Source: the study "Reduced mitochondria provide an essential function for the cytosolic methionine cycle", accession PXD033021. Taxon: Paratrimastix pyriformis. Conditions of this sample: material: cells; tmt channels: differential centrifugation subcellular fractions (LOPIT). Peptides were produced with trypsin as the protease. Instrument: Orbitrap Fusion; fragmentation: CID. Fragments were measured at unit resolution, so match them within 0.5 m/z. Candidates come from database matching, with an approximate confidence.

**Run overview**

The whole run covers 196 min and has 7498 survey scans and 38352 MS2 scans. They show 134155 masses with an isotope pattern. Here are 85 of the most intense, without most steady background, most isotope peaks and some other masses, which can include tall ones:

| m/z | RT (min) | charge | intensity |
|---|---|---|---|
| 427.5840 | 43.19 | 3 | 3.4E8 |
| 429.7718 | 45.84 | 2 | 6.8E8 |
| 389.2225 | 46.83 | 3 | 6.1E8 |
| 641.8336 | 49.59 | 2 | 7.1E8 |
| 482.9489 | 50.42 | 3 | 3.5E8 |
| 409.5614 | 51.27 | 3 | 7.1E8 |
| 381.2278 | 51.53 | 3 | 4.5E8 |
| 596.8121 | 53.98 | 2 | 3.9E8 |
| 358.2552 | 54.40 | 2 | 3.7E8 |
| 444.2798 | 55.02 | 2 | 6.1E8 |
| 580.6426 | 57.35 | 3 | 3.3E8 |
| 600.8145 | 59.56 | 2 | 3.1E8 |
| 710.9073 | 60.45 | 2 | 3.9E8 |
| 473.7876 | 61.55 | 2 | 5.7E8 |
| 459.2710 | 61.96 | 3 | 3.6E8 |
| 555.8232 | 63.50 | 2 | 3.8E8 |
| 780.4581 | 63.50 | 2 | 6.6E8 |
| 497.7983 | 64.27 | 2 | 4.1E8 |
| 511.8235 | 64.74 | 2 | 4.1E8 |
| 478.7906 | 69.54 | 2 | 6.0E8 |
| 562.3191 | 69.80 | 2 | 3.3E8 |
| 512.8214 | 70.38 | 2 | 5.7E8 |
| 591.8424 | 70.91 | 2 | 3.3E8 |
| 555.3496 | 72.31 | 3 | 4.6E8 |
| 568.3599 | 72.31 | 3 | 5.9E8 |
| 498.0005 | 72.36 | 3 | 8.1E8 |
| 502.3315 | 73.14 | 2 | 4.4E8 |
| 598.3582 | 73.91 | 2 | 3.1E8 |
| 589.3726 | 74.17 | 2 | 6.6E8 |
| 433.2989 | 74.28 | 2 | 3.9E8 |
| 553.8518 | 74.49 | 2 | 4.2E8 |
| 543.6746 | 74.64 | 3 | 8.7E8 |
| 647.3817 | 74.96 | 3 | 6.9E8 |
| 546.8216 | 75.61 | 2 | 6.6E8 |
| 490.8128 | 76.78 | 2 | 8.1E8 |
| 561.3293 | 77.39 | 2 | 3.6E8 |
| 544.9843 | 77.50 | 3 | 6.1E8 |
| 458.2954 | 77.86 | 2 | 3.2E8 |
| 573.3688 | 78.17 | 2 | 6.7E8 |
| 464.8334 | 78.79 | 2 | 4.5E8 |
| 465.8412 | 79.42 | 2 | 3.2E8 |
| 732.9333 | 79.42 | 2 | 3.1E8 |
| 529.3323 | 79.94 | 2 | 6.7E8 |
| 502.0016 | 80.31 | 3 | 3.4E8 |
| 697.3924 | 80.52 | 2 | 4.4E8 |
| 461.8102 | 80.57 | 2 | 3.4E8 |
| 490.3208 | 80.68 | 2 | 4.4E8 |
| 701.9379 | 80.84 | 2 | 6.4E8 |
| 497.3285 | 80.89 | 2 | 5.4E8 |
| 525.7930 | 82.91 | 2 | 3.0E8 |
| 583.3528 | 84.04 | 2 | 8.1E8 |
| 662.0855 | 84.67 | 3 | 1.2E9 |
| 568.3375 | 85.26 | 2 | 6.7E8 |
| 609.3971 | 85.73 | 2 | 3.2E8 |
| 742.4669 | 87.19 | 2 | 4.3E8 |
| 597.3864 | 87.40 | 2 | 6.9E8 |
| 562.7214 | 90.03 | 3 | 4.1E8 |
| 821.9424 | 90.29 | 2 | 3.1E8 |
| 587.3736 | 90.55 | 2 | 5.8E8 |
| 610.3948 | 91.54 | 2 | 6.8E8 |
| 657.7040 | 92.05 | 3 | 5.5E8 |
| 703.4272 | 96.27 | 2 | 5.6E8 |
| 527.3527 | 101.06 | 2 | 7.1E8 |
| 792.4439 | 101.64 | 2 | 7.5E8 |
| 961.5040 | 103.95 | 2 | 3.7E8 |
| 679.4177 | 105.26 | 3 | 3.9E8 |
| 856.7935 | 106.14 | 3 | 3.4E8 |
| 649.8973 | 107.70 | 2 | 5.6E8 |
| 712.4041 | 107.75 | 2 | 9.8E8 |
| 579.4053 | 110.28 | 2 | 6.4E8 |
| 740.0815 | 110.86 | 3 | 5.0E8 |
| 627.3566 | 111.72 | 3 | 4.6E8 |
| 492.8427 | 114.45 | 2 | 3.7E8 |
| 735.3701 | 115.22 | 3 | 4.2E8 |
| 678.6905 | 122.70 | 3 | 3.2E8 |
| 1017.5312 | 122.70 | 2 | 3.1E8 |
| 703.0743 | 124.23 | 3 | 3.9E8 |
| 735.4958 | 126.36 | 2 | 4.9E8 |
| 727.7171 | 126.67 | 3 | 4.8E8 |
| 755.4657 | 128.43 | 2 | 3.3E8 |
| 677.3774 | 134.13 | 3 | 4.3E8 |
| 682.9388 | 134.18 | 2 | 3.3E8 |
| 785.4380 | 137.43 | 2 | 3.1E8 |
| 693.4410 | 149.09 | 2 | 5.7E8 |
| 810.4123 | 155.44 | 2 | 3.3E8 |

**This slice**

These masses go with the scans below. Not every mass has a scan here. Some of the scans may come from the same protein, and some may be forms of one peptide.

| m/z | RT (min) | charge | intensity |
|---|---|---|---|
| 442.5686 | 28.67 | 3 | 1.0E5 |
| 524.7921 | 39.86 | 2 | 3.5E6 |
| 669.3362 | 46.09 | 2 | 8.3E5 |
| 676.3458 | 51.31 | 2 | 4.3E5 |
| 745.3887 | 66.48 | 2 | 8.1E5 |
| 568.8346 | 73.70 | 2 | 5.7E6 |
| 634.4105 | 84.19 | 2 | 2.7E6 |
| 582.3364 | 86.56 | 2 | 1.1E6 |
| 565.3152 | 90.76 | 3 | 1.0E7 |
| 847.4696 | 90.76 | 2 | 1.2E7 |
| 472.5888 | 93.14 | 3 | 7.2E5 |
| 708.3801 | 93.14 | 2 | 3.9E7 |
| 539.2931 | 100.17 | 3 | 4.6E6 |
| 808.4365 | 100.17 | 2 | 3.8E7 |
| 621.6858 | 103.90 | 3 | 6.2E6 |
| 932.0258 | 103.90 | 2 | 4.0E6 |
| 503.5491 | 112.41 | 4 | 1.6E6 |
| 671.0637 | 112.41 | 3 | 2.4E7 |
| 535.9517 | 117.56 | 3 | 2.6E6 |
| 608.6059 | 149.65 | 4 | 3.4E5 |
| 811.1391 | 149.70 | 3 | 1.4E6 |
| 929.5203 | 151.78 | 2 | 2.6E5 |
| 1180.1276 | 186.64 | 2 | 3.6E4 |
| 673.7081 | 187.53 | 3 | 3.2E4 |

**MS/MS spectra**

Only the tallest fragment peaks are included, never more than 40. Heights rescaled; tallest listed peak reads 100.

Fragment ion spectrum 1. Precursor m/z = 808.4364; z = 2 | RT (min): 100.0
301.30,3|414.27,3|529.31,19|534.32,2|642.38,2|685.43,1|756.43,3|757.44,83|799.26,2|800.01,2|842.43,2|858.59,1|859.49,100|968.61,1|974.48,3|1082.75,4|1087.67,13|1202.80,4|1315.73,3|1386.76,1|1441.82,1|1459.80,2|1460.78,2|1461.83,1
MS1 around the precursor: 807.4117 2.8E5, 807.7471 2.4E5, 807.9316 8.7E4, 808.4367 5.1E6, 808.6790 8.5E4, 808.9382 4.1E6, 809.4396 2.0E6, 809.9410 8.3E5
Sequence: (tmt)-AIDLDPNNPVYR
Est. probability: 99%
From: Stress-induced-phosphoprotein 1 (PAPYR_2912, A0ABQ8UND4)
Matched peaks:
301.30,3 <b1>|414.27,3 <b2>|529.31,19 <b3>|534.32,2 <y4>|642.38,2 <b4>|685.43,1 <unknown>|756.43,3 <unknown>|757.44,83 <b5>|799.26,2 <unknown>|800.01,2 <unknown>|842.43,2 <y7-NH3>|858.59,1 <unknown>|859.49,100 <y7>|968.61,1 <b7>|974.48,3 <y8>|1082.75,4 <b8>|1087.67,13 <y9>|1202.80,4 <y10>|1315.73,3 <y11>|1386.76,1 <unknown>|1441.82,1 <b11>|1459.80,2 <unknown>|1460.78,2 <unknown>|1461.83,1 <unknown>

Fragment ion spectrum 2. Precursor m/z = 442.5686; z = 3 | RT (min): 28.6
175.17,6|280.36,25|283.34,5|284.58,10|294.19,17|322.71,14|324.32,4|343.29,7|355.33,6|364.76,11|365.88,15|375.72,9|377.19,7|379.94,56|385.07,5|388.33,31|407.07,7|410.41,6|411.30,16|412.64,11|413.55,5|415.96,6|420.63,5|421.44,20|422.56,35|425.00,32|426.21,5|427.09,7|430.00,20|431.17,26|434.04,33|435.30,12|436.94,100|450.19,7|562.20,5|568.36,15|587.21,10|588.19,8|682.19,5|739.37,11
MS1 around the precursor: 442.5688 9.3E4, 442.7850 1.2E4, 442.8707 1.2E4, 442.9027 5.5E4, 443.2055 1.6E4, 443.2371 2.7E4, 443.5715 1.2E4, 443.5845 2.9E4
Sequence: (tmt)-GYHGNQPPAR
Est. probability: 99%
From: UBC core domain-containing protein (PAPYR_1241, A0ABQ8USF8)
Matched peaks:
175.17,6 <y1>|280.36,25 <unknown>|283.34,5 <unknown>|284.58,10 <y5++>|294.19,17 <b3++>|322.71,14 <b4++>|324.32,4 <unknown>|343.29,7 <y3>|355.33,6 <unknown>|364.76,11 <unknown>|365.88,15 <unknown>|375.72,9 <unknown>|377.19,7 <unknown>|379.94,56 <b5++>|385.07,5 <unknown>|388.33,31 <unknown>|407.07,7 <unknown>|410.41,6 <unknown>|411.30,16 <unknown>|412.64,11 <unknown>|413.55,5 <unknown>|415.96,6 <unknown>|420.63,5 <unknown>|421.44,20 <unknown>|422.56,35 <unknown>|425.00,32 <unknown>|426.21,5 <unknown>|427.09,7 <unknown>|430.00,20 <unknown>|431.17,26 <unknown>|434.04,33 <unknown>|435.30,12 <unknown>|436.94,100 <p-H2O+++>|450.19,7 <b2>|562.20,5 <unknown>|568.36,15 <y5>|587.21,10 <b3>|588.19,8 <unknown>|682.19,5 <y6>|739.37,11 <y7>

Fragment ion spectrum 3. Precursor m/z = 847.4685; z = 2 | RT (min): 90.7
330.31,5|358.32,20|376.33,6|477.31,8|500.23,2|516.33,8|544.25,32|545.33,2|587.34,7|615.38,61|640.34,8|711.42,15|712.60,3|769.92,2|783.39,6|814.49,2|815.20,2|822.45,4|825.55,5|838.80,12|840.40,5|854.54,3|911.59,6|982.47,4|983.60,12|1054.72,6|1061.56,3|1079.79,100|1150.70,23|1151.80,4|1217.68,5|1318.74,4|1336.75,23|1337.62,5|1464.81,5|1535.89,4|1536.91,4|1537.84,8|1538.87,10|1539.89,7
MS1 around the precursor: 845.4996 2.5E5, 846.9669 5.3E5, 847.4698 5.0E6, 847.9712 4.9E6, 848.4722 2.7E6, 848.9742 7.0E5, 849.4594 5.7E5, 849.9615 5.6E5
Sequence: (tmt)-QWAPAAEAYTK(tmt)
Est. probability: 99%
From: Stress-induced-phosphoprotein 1 (PAPYR_2912, A0ABQ8UND4)
Matched peaks:
330.31,5 <a1>|358.32,20 <b1>|376.33,6 <y1>|477.31,8 <y2>|500.23,2 <unknown>|516.33,8 <a2>|544.25,32 <b2>|545.33,2 <b2 M+1>|587.34,7 <a3>|615.38,61 <b3>|640.34,8 <y3>|711.42,15 <y4>|712.60,3 <y4 M+1>|769.92,2 <unknown>|783.39,6 <b5>|814.49,2 <unknown>|815.20,2 <unknown>|822.45,4 <y5-H2O>|825.55,5 <unknown>|838.80,12 <p-H2O++>|840.40,5 <y5>|854.54,3 <b6>|911.59,6 <y6>|982.47,4 <y7>|983.60,12 <b7>|1054.72,6 <b8>|1061.56,3 <y8-H2O>|1079.79,100 <y8>|1150.70,23 <y9>|1151.80,4 <y9 M+1>|1217.68,5 <b9>|1318.74,4 <unknown>|1336.75,23 <y10>|1337.62,5 <y10 M+1>|1464.81,5 <unknown>|1535.89,4 <unknown>|1536.91,4 <unknown>|1537.84,8 <unknown>|1538.87,10 <unknown>|1539.89,7 <unknown>

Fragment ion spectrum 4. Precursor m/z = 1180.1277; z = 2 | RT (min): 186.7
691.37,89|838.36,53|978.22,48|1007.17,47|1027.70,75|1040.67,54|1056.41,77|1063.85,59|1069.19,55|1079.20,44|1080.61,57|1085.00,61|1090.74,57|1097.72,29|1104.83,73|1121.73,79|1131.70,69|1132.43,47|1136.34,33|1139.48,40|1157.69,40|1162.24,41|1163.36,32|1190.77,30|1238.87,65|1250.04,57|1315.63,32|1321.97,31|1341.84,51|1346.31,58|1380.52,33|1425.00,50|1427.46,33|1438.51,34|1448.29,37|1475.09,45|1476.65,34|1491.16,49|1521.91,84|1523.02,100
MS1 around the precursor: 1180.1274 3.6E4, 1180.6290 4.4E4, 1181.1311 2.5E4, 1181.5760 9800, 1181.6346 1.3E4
Sequence: (tmt)-WGSMFPADVEVWGILLPGR
Est. probability: 80%
Other contenders: none of these [20%]
From: Beta-ketoacyl synthase (PAPYR_159, A0ABQ8UV11), if the peptide is right
Matched peaks:
691.37,89 <b4>|838.36,53 <b5>|978.22,48 <unknown>|1007.17,47 <unknown>|1027.70,75 <unknown>|1040.67,54 <unknown>|1056.41,77 <unknown>|1063.85,59 <unknown>|1069.19,55 <unknown>|1079.20,44 <unknown>|1080.61,57 <unknown>|1085.00,61 <unknown>|1090.74,57 <unknown>|1097.72,29 <unknown>|1104.83,73 <unknown>|1121.73,79 <b8>|1131.70,69 <unknown>|1132.43,47 <unknown>|1136.34,33 <unknown>|1139.48,40 <unknown>|1157.69,40 <unknown>|1162.24,41 <unknown>|1163.36,32 <unknown>|1190.77,30 <unknown>|1238.87,65 <y11>|1250.04,57 <unknown>|1315.63,32 <unknown>|1321.97,31 <unknown>|1341.84,51 <unknown>|1346.31,58 <unknown>|1380.52,33 <unknown>|1425.00,50 <y13>|1427.46,33 <unknown>|1438.51,34 <unknown>|1448.29,37 <unknown>|1475.09,45 <unknown>|1476.65,34 <unknown>|1491.16,49 <unknown>|1521.91,84 <y14>|1523.02,100 <y14 M+1>

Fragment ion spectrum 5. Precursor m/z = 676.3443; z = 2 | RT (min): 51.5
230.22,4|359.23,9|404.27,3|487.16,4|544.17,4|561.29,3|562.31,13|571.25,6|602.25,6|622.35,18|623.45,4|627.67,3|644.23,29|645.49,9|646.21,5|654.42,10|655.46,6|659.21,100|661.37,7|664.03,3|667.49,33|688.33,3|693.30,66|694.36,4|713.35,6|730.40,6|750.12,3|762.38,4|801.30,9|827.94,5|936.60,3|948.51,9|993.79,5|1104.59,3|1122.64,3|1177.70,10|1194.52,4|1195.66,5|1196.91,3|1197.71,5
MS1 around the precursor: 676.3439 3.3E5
Sequence: (tmt)-EQGN(deam)AAFTQR
Est. probability: 99%
From: Stress-induced-phosphoprotein 1 (PAPYR_2912, A0ABQ8UND4)
Matched peaks:
230.22,4 <unknown>|359.23,9 <b1>|404.27,3 <y3>|487.16,4 <b2>|544.17,4 <b3>|561.29,3 <unknown>|562.31,13 <unknown>|571.25,6 <unknown>|602.25,6 <unknown>|622.35,18 <y5>|623.45,4 <y5 M+1>|627.67,3 <unknown>|644.23,29 <unknown>|645.49,9 <unknown>|646.21,5 <unknown>|654.42,10 <unknown>|655.46,6 <unknown>|659.21,100 <b4>|661.37,7 <unknown>|664.03,3 <unknown>|667.49,33 <p-H2O++>|688.33,3 <unknown>|693.30,66 <y6>|694.36,4 <y6 M+1>|713.35,6 <b5-NH3>|730.40,6 <b5>|750.12,3 <unknown>|762.38,4 <unknown>|801.30,9 <b6>|827.94,5 <unknown>|936.60,3 <unknown>|948.51,9 <b7>|993.79,5 <unknown>|1104.59,3 <unknown>|1122.64,3 <unknown>|1177.70,10 <b9>|1194.52,4 <unknown>|1195.66,5 <unknown>|1196.91,3 <unknown>|1197.71,5 <unknown>

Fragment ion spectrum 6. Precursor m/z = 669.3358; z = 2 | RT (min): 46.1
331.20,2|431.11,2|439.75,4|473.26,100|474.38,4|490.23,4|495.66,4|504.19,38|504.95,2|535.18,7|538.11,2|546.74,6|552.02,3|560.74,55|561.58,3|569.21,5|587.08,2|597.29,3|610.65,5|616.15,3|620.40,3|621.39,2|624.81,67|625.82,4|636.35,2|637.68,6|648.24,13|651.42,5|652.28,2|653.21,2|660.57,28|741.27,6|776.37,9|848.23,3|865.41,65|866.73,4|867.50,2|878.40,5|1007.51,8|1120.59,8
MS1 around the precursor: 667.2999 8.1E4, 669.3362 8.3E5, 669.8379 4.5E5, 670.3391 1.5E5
Sequence: (tmt)-QDPGNHEIQA
Est. probability: 99%
From: Stress-induced-phosphoprotein 1 (PAPYR_2912, A0ABQ8UND4)
Matched peaks:
331.20,2 <y3>|431.11,2 <unknown>|439.75,4 <b6++>|473.26,100 <b2>|474.38,4 <b2 M+1>|490.23,4 <unknown>|495.66,4 <unknown>|504.19,38 <b7++>|504.95,2 <unknown>|535.18,7 <unknown>|538.11,2 <unknown>|546.74,6 <unknown>|552.02,3 <unknown>|560.74,55 <b8++>|561.58,3 <unknown>|569.21,5 <unknown>|587.08,2 <unknown>|597.29,3 <y5>|610.65,5 <unknown>|616.15,3 <unknown>|620.40,3 <unknown>|621.39,2 <unknown>|624.81,67 <b9++>|625.82,4 <unknown>|636.35,2 <unknown>|637.68,6 <unknown>|648.24,13 <unknown>|651.42,5 <unknown>|652.28,2 <unknown>|653.21,2 <unknown>|660.57,28 <p-H2O++>|741.27,6 <b5>|776.37,9 <unknown>|848.23,3 <unknown>|865.41,65 <y8>|866.73,4 <unknown>|867.50,2 <unknown>|878.40,5 <b6>|1007.51,8 <b7>|1120.59,8 <b8>

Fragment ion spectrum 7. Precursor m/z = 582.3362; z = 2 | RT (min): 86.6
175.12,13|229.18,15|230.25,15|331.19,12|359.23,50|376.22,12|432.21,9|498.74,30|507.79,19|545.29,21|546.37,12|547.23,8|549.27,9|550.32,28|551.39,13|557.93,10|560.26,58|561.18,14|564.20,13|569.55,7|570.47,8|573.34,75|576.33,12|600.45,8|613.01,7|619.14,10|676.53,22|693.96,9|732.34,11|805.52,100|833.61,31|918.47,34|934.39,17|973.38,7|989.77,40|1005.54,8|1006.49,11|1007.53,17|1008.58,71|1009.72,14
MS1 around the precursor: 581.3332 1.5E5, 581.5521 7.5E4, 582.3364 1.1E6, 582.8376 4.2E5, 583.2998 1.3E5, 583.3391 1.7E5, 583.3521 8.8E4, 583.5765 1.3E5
Sequence: (tmt)-TTLMEIAR
Est. probability: 99%
From: CCT-beta (PAPYR_4665, A0ABQ8UPV6)
Matched peaks:
175.12,13 <y1>|229.18,15 <y2-NH3>|230.25,15 <unknown>|331.19,12 <b1>|359.23,50 <y3>|376.22,12 <unknown>|432.21,9 <b2>|498.74,30 <unknown>|507.79,19 <unknown>|545.29,21 <b3>|546.37,12 <unknown>|547.23,8 <unknown>|549.27,9 <unknown>|550.32,28 <unknown>|551.39,13 <unknown>|557.93,10 <unknown>|560.26,58 <unknown>|561.18,14 <unknown>|564.20,13 <unknown>|569.55,7 <unknown>|570.47,8 <unknown>|573.34,75 <p-H2O++>|576.33,12 <unknown>|600.45,8 <unknown>|613.01,7 <unknown>|619.14,10 <y5>|676.53,22 <b4>|693.96,9 <unknown>|732.34,11 <y6>|805.52,100 <b5>|833.61,31 <y7>|918.47,34 <b6>|934.39,17 <unknown>|973.38,7 <unknown>|989.77,40 <b7>|1005.54,8 <unknown>|1006.49,11 <unknown>|1007.53,17 <unknown>|1008.58,71 <unknown>|1009.72,14 <unknown>

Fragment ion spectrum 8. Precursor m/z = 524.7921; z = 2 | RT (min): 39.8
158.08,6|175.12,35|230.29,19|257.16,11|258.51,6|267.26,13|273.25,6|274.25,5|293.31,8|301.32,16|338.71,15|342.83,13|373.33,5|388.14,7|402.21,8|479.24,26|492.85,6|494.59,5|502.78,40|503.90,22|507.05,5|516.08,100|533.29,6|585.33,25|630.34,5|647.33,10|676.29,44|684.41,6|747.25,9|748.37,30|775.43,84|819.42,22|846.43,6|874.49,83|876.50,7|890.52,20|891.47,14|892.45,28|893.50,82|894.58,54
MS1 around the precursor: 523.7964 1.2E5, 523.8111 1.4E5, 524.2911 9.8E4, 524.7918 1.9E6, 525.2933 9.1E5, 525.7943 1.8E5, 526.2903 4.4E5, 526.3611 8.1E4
Sequence: (tmt)-ATNC(cam)VVR
Est. probability: 99%
From: Beta-ketoacyl synthase (PAPYR_159, A0ABQ8UV11)
Matched peaks:
158.08,6 <y1-NH3>|175.12,35 <y1>|230.29,19 <unknown>|257.16,11 <y2-NH3>|258.51,6 <unknown>|267.26,13 <y4++>|273.25,6 <a1>|274.25,5 <unknown>|293.31,8 <unknown>|301.32,16 <b1>|338.71,15 <unknown>|342.83,13 <unknown>|373.33,5 <y3>|388.14,7 <unknown>|402.21,8 <b2>|479.24,26 <unknown>|492.85,6 <unknown>|494.59,5 <unknown>|502.78,40 <unknown>|503.90,22 <unknown>|507.05,5 <unknown>|516.08,100 <p-H2O++>|533.29,6 <y4>|585.33,25 <unknown>|630.34,5 <y5-NH3>|647.33,10 <y5>|676.29,44 <b4>|684.41,6 <unknown>|747.25,9 <unknown>|748.37,30 <y6>|775.43,84 <b5>|819.42,22 <unknown>|846.43,6 <a6>|874.49,83 <b6>|876.50,7 <unknown>|890.52,20 <unknown>|891.47,14 <unknown>|892.45,28 <unknown>|893.50,82 <unknown>|894.58,54 <unknown>

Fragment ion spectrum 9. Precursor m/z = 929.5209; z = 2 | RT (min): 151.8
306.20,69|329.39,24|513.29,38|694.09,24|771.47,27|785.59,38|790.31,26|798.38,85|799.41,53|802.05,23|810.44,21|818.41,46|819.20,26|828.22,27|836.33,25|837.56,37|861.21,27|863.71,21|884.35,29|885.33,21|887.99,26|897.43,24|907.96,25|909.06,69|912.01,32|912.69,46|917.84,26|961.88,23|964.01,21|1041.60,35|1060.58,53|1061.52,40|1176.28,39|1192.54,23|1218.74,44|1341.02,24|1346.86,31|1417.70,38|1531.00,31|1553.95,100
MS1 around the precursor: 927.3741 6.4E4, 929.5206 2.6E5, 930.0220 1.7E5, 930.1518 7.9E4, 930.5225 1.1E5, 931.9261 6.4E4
Sequence: (tmt)-VLAGLDLELGAVGDMR
Est. probability: 45%
Other contenders: none of these [55%]
From: CCT-beta (PAPYR_4665, A0ABQ8UPV6), if the peptide is right
Matched peaks:
306.20,69 <y2>|329.39,24 <b1>|513.29,38 <b3>|694.09,24 <unknown>|771.47,27 <unknown>|785.59,38 <unknown>|790.31,26 <unknown>|798.38,85 <b6>|799.41,53 <b6 M+1>|802.05,23 <unknown>|810.44,21 <unknown>|818.41,46 <y8>|819.20,26 <unknown>|828.22,27 <unknown>|836.33,25 <unknown>|837.56,37 <unknown>|861.21,27 <unknown>|863.71,21 <unknown>|884.35,29 <unknown>|885.33,21 <unknown>|887.99,26 <unknown>|897.43,24 <unknown>|907.96,25 <unknown>|909.06,69 <unknown>|912.01,32 <unknown>|912.69,46 <unknown>|917.84,26 <unknown>|961.88,23 <unknown>|964.01,21 <unknown>|1041.60,35 <unknown>|1060.58,53 <y10>|1061.52,40 <y10 M+1>|1176.28,39 <unknown>|1192.54,23 <b10-H2O>|1218.74,44 <unknown>|1341.02,24 <unknown>|1346.86,31 <unknown>|1417.70,38 <unknown>|1531.00,31 <unknown>|1553.95,100 <unknown>

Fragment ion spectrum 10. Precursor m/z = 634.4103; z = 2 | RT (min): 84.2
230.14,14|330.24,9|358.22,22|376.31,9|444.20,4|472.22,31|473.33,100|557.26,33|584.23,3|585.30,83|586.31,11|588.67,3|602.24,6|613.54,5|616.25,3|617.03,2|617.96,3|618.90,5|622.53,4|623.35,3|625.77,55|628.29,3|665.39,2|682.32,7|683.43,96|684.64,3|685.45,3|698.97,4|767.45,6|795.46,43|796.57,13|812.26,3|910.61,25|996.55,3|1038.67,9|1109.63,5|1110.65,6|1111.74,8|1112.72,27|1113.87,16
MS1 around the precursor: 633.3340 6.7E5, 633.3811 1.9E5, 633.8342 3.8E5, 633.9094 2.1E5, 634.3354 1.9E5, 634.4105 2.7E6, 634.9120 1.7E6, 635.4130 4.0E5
Sequence: (tmt)-QNLPLPK(tmt)
Est. probability: 99%
From: Beta-ketoacyl synthase (PAPYR_159, A0ABQ8UV11)
Matched peaks:
230.14,14 <unknown>|330.24,9 <a1>|358.22,22 <b1>|376.31,9 <y1>|444.20,4 <a2>|472.22,31 <b2>|473.33,100 <y2>|557.26,33 <a3>|584.23,3 <unknown>|585.30,83 <b3>|586.31,11 <unknown>|588.67,3 <unknown>|602.24,6 <unknown>|613.54,5 <unknown>|616.25,3 <unknown>|617.03,2 <unknown>|617.96,3 <unknown>|618.90,5 <unknown>|622.53,4 <unknown>|623.35,3 <unknown>|625.77,55 <p-H2O++>|628.29,3 <unknown>|665.39,2 <unknown>|682.32,7 <b4>|683.43,96 <y4>|684.64,3 <unknown>|685.45,3 <unknown>|698.97,4 <unknown>|767.45,6 <a5>|795.46,43 <b5>|796.57,13 <y5>|812.26,3 <unknown>|910.61,25 <y6>|996.55,3 <unknown>|1038.67,9 <unknown>|1109.63,5 <unknown>|1110.65,6 <unknown>|1111.74,8 <unknown>|1112.72,27 <unknown>|1113.87,16 <unknown>

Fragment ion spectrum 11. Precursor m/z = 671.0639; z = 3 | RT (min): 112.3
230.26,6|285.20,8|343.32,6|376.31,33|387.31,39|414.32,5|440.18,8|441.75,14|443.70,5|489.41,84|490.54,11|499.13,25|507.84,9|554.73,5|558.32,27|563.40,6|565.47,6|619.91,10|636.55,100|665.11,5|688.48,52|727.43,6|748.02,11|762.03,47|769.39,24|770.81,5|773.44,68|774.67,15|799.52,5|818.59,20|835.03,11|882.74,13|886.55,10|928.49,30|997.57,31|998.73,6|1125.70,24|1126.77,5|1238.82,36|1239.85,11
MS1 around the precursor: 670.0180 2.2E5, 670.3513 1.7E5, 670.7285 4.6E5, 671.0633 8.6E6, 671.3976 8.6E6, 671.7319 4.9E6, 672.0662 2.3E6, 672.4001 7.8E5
Sequence: (tmt)-LAGSPNLDQIHFIK(tmt)
Est. probability: 99%
From: CCT-beta (PAPYR_4665, A0ABQ8UPV6)
Matched peaks:
230.26,6 <unknown>|285.20,8 <unknown>|343.32,6 <b1>|376.31,33 <y1>|387.31,39 <y4++>|414.32,5 <b2>|440.18,8 <unknown>|441.75,14 <b7++>|443.70,5 <y5++>|489.41,84 <y2>|490.54,11 <y2 M+1>|499.13,25 <b8++ or y6-H2O++>|507.84,9 <y6++>|554.73,5 <unknown>|558.32,27 <b4>|563.40,6 <b9++>|565.47,6 <y7++>|619.91,10 <b10++>|636.55,100 <y3>|665.11,5 <p-H2O+++>|688.48,52 <b11++>|727.43,6 <y10++>|748.02,11 <unknown>|762.03,47 <b12++>|769.39,24 <b6>|770.81,5 <y11++>|773.44,68 <y4>|774.67,15 <unknown>|799.52,5 <y12++>|818.59,20 <b13++>|835.03,11 <y13++>|882.74,13 <b7>|886.55,10 <y5>|928.49,30 <unknown>|997.57,31 <b8>|998.73,6 <b8 M+1>|1125.70,24 <b9>|1126.77,5 <b9 M+1>|1238.82,36 <b10>|1239.85,11 <b10 M+1>

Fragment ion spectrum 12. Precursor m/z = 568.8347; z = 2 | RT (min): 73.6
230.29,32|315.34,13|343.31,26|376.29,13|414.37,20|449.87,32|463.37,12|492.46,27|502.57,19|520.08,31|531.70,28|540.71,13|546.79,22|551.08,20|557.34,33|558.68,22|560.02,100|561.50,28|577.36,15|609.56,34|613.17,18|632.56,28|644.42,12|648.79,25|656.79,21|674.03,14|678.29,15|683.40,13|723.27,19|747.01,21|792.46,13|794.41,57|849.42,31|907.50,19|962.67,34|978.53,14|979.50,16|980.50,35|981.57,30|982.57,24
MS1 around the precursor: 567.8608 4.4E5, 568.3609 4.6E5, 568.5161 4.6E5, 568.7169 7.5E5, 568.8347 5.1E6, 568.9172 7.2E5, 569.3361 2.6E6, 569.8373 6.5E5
Sequence: (tmt)-LAYTNGLR
Est. probability: 99%
From: Stress-induced-phosphoprotein 1 (PAPYR_2912, A0ABQ8UND4)
Matched peaks:
230.29,32 <y4++>|315.34,13 <a1>|343.31,26 <b1>|376.29,13 <unknown>|414.37,20 <b2>|449.87,32 <unknown>|463.37,12 <unknown>|492.46,27 <unknown>|502.57,19 <unknown>|520.08,31 <unknown>|531.70,28 <unknown>|540.71,13 <unknown>|546.79,22 <unknown>|551.08,20 <unknown>|557.34,33 <unknown>|558.68,22 <unknown>|560.02,100 <p-H2O++>|561.50,28 <unknown>|577.36,15 <b3>|609.56,34 <unknown>|613.17,18 <unknown>|632.56,28 <unknown>|644.42,12 <unknown>|648.79,25 <unknown>|656.79,21 <unknown>|674.03,14 <unknown>|678.29,15 <b4>|683.40,13 <unknown>|723.27,19 <y6>|747.01,21 <unknown>|792.46,13 <b5>|794.41,57 <y7>|849.42,31 <b6>|907.50,19 <unknown>|962.67,34 <b7>|978.53,14 <unknown>|979.50,16 <unknown>|980.50,35 <unknown>|981.57,30 <unknown>|982.57,24 <unknown>

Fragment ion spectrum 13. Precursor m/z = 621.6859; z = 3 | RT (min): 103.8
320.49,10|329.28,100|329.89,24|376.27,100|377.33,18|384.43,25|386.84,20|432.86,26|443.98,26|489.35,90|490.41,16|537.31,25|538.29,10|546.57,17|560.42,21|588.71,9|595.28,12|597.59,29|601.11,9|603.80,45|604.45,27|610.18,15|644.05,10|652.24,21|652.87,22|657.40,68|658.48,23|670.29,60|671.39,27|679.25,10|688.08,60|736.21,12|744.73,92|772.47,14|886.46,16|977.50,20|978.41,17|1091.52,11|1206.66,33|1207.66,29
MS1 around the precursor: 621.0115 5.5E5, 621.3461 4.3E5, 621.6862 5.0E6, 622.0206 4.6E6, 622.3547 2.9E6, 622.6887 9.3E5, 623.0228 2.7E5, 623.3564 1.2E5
Sequence: (tmt)-YNYPPINDPALK(tmt)
Est. probability: 99%
From: Beta-ketoacyl synthase (PAPYR_159, A0ABQ8UV11)
Matched peaks:
320.49,10 <unknown>|329.28,100 <y4++>|329.89,24 <unknown>|376.27,100 <y1>|377.33,18 <y1 M+1>|384.43,25 <unknown>|386.84,20 <y5++>|432.86,26 <b5++>|443.98,26 <y6++>|489.35,90 <y2>|490.41,16 <y2 M+1>|537.31,25 <b7-H2O++>|538.29,10 <unknown>|546.57,17 <b7++>|560.42,21 <y3>|588.71,9 <unknown>|595.28,12 <unknown>|597.59,29 <y9++>|601.11,9 <unknown>|603.80,45 <b8++>|604.45,27 <unknown>|610.18,15 <unknown>|644.05,10 <unknown>|652.24,21 <b9++ or b3-H2O>|652.87,22 <unknown>|657.40,68 <y4>|658.48,23 <y4 M+1>|670.29,60 <b3>|671.39,27 <b3 M+1>|679.25,10 <unknown>|688.08,60 <b10++>|736.21,12 <y11++>|744.73,92 <b11++>|772.47,14 <y5>|886.46,16 <y6>|977.50,20 <b6>|978.41,17 <unknown>|1091.52,11 <b7>|1206.66,33 <b8>|1207.66,29 <b8 M+1>

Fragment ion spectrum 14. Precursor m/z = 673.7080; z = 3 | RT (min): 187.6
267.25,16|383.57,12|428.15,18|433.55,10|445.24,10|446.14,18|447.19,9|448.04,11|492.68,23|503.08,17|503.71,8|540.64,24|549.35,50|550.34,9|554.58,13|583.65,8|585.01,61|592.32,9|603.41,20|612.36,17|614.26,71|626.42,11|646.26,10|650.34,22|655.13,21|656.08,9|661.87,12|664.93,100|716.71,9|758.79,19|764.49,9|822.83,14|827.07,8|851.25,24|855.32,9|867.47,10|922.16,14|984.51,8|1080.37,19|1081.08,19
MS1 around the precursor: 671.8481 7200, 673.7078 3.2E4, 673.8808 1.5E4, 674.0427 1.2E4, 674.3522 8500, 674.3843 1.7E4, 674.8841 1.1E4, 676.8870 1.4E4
Sequence: (tmt)-LALVTGAEIASNFGAAER
Est. probability: 90%
From: CCT-beta (PAPYR_4665, A0ABQ8UPV6)
Matched peaks:
267.25,16 <unknown>|383.57,12 <unknown>|428.15,18 <y4-H2O or b7++>|433.55,10 <unknown>|445.24,10 <unknown>|446.14,18 <y4>|447.19,9 <unknown>|448.04,11 <unknown>|492.68,23 <unknown>|503.08,17 <y5>|503.71,8 <unknown>|540.64,24 <unknown>|549.35,50 <b9++>|550.34,9 <unknown>|554.58,13 <unknown>|583.65,8 <unknown>|585.01,61 <b10++>|592.32,9 <unknown>|603.41,20 <unknown>|612.36,17 <unknown>|614.26,71 <unknown>|626.42,11 <b4>|646.26,10 <unknown>|650.34,22 <y6>|655.13,21 <unknown>|656.08,9 <unknown>|661.87,12 <unknown>|664.93,100 <unknown>|716.71,9 <unknown>|758.79,19 <b13++>|764.49,9 <y7>|822.83,14 <b15++>|827.07,8 <unknown>|851.25,24 <y8>|855.32,9 <b7>|867.47,10 <unknown>|922.16,14 <y9>|984.51,8 <b8>|1080.37,19 <unknown>|1081.08,19 <unknown>

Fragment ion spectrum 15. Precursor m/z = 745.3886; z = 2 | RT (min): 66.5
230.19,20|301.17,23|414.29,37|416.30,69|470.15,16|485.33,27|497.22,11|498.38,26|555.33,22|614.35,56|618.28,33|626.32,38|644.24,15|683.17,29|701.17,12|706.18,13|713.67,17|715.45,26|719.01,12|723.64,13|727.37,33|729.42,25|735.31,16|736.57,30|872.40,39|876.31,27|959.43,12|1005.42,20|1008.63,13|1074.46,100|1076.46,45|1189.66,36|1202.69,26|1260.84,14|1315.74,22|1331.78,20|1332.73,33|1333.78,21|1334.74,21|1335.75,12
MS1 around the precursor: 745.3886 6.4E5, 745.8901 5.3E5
Sequence: (tmt)-ALAEEESDQIR
Est. probability: 99%
From: Stress-induced-phosphoprotein 1 (PAPYR_2912, A0ABQ8UND4)
Matched peaks:
230.19,20 <unknown>|301.17,23 <b1>|414.29,37 <b2>|416.30,69 <y3>|470.15,16 <unknown>|485.33,27 <b3>|497.22,11 <unknown>|498.38,26 <unknown>|555.33,22 <unknown>|614.35,56 <b4>|618.28,33 <y5>|626.32,38 <unknown>|644.24,15 <unknown>|683.17,29 <unknown>|701.17,12 <unknown>|706.18,13 <unknown>|713.67,17 <unknown>|715.45,26 <a5>|719.01,12 <unknown>|723.64,13 <unknown>|727.37,33 <unknown>|729.42,25 <y6-H2O>|735.31,16 <unknown>|736.57,30 <p-H2O++>|872.40,39 <b6>|876.31,27 <y7>|959.43,12 <b7>|1005.42,20 <y8>|1008.63,13 <unknown>|1074.46,100 <b8>|1076.46,45 <y9>|1189.66,36 <y10>|1202.69,26 <b9>|1260.84,14 <unknown>|1315.74,22 <b10>|1331.78,20 <unknown>|1332.73,33 <unknown>|1333.78,21 <unknown>|1334.74,21 <unknown>|1335.75,12 <unknown>

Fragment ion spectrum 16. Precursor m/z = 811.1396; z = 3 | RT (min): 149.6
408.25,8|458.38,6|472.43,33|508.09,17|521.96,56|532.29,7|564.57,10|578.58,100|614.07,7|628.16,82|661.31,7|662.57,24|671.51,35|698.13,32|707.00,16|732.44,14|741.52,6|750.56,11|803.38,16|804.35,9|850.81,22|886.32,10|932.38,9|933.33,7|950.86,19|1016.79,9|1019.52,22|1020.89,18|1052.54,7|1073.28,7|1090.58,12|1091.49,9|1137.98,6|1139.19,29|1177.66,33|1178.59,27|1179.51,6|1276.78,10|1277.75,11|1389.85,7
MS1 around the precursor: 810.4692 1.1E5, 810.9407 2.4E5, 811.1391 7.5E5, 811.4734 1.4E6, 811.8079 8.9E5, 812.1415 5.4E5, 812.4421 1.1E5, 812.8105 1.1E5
Sequence: (tmt)-VK(tmt)EQVLVSASEAAEMILR
Est. probability: 99%
From: CCT-beta (PAPYR_4665, A0ABQ8UPV6)
Matched peaks:
408.25,8 <b3++>|458.38,6 <unknown>|472.43,33 <b4++>|508.09,17 <unknown>|521.96,56 <b5++>|532.29,7 <y4>|564.57,10 <unknown>|578.58,100 <b6++>|614.07,7 <unknown>|628.16,82 <b7++>|661.31,7 <y5>|662.57,24 <b8-H2O++>|671.51,35 <b8++>|698.13,32 <b9-H2O++>|707.00,16 <b9++>|732.44,14 <y6>|741.52,6 <b10-H2O++>|750.56,11 <b10++>|803.38,16 <y7>|804.35,9 <y7 M+1>|850.81,22 <b12++>|886.32,10 <b13++>|932.38,9 <y8>|933.33,7 <y8 M+1>|950.86,19 <b14++>|1016.79,9 <unknown>|1019.52,22 <y9>|1020.89,18 <unknown>|1052.54,7 <y17++>|1073.28,7 <unknown>|1090.58,12 <y10>|1091.49,9 <y10 M+1>|1137.98,6 <unknown>|1139.19,29 <unknown>|1177.66,33 <y11>|1178.59,27 <y11 M+1>|1179.51,6 <unknown>|1276.78,10 <y12>|1277.75,11 <unknown>|1389.85,7 <y13>

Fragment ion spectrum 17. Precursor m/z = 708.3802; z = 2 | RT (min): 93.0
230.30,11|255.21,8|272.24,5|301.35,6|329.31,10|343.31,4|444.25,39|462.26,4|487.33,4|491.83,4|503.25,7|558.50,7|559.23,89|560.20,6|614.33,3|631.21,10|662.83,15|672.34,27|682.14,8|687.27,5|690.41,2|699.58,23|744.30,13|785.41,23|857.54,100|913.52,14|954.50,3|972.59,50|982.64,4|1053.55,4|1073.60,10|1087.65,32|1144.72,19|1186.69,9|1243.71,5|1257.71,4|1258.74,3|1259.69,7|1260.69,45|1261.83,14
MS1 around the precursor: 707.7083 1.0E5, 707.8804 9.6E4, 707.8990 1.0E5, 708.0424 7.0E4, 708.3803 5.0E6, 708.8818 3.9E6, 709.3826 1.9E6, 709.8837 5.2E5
Sequence: (tmt)-VDDIIQC(cam)APR
Est. probability: 99%
From: CCT-beta (PAPYR_4665, A0ABQ8UPV6)
Matched peaks:
230.30,11 <unknown>|255.21,8 <y2-NH3>|272.24,5 <y2>|301.35,6 <a1>|329.31,10 <b1>|343.31,4 <y3>|444.25,39 <b2>|462.26,4 <unknown>|487.33,4 <unknown>|491.83,4 <unknown>|503.25,7 <y4>|558.50,7 <unknown>|559.23,89 <b3>|560.20,6 <b3 M+1>|614.33,3 <y5-NH3>|631.21,10 <y5>|662.83,15 <unknown>|672.34,27 <b4>|682.14,8 <unknown>|687.27,5 <unknown>|690.41,2 <unknown>|699.58,23 <p-H2O++>|744.30,13 <y6>|785.41,23 <b5>|857.54,100 <y7>|913.52,14 <b6>|954.50,3 <y8-H2O>|972.59,50 <y8>|982.64,4 <unknown>|1053.55,4 <unknown>|1073.60,10 <b7>|1087.65,32 <y9>|1144.72,19 <b8>|1186.69,9 <unknown>|1243.71,5 <unknown>|1257.71,4 <unknown>|1258.74,3 <unknown>|1259.69,7 <unknown>|1260.69,45 <unknown>|1261.83,14 <unknown>

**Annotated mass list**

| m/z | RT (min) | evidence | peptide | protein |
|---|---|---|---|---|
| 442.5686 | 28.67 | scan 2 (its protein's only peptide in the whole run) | (tmt)-GYHGNQPPAR | UBC core domain-containing protein (A0ABQ8USF8) (rests on one peptide) |
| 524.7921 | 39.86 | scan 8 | (tmt)-ATNC(cam)VVR | Beta-ketoacyl synthase (A0ABQ8UV11) |
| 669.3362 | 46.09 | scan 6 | (tmt)-QDPGNHEIQA | Stress-induced-phosphoprotein 1 (A0ABQ8UND4) |
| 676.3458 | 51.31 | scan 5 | (tmt)-EQGN(deam)AAFTQR | Stress-induced-phosphoprotein 1 (A0ABQ8UND4) |
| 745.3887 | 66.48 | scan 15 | (tmt)-ALAEEESDQIR | Stress-induced-phosphoprotein 1 (A0ABQ8UND4) |
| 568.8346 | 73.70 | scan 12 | (tmt)-LAYTNGLR | Stress-induced-phosphoprotein 1 (A0ABQ8UND4) |
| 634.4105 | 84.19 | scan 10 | (tmt)-QNLPLPK(tmt) | Beta-ketoacyl synthase (A0ABQ8UV11) |
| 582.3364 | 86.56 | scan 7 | (tmt)-TTLMEIAR | CCT-beta (A0ABQ8UPV6) |
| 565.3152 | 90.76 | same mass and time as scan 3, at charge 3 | (tmt)-QWAPAAEAYTK(tmt) | Stress-induced-phosphoprotein 1 (A0ABQ8UND4) |
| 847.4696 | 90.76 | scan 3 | (tmt)-QWAPAAEAYTK(tmt) | Stress-induced-phosphoprotein 1 (A0ABQ8UND4) |
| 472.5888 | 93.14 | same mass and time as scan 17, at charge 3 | (tmt)-VDDIIQC(cam)APR | CCT-beta (A0ABQ8UPV6) |
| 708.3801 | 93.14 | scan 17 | (tmt)-VDDIIQC(cam)APR | CCT-beta (A0ABQ8UPV6) |
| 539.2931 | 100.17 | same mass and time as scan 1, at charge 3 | (tmt)-AIDLDPNNPVYR | Stress-induced-phosphoprotein 1 (A0ABQ8UND4) |
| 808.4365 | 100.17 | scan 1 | (tmt)-AIDLDPNNPVYR | Stress-induced-phosphoprotein 1 (A0ABQ8UND4) |
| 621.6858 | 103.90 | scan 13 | (tmt)-YNYPPINDPALK(tmt) | Beta-ketoacyl synthase (A0ABQ8UV11) |
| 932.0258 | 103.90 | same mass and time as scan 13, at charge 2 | (tmt)-YNYPPINDPALK(tmt) | Beta-ketoacyl synthase (A0ABQ8UV11) |
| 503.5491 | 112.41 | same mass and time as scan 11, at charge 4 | (tmt)-LAGSPNLDQIHFIK(tmt) | CCT-beta (A0ABQ8UPV6) |
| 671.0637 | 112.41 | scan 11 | (tmt)-LAGSPNLDQIHFIK(tmt) | CCT-beta (A0ABQ8UPV6) |
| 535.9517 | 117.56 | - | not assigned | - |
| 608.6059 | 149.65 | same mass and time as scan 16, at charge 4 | (tmt)-VK(tmt)EQVLVSASEAAEMILR | CCT-beta (A0ABQ8UPV6) |
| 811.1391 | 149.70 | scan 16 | (tmt)-VK(tmt)EQVLVSASEAAEMILR | CCT-beta (A0ABQ8UPV6) |
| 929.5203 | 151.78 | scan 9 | (tmt)-VLAGLDLELGAVGDMR (only a guess) | CCT-beta (A0ABQ8UPV6), if the peptide is right |
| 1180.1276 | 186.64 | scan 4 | (tmt)-WGSMFPADVEVWGILLPGR (uncertain) | Beta-ketoacyl synthase (A0ABQ8UV11), if the peptide is right |
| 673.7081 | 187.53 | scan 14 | (tmt)-LALVTGAEIASNFGAAER | CCT-beta (A0ABQ8UPV6) |

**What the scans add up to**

- Scans 1, 3, 5, 6, 12 and 15: 6 peptides of Stress-induced-phosphoprotein 1 (PAPYR_2912, A0ABQ8UND4). These scans cover residues 37-48, 100-117, 146-166 and 242-252 of its 261 residues.
- Scans 7, 11, 14, 16 and 17: 5 peptides of CCT-beta (PAPYR_4665, A0ABQ8UPV6). These scans cover residues 151-158, 184-197, 317-334 and 493-520 of its 529 residues. Scan 9 may belong here too.
- Scans 8, 10 and 13: 3 peptides of Beta-ketoacyl synthase (PAPYR_159, A0ABQ8UV11). These scans cover residues 20-26, 114-120 and 157-168 of its 263 residues. Scan 4 may belong here too.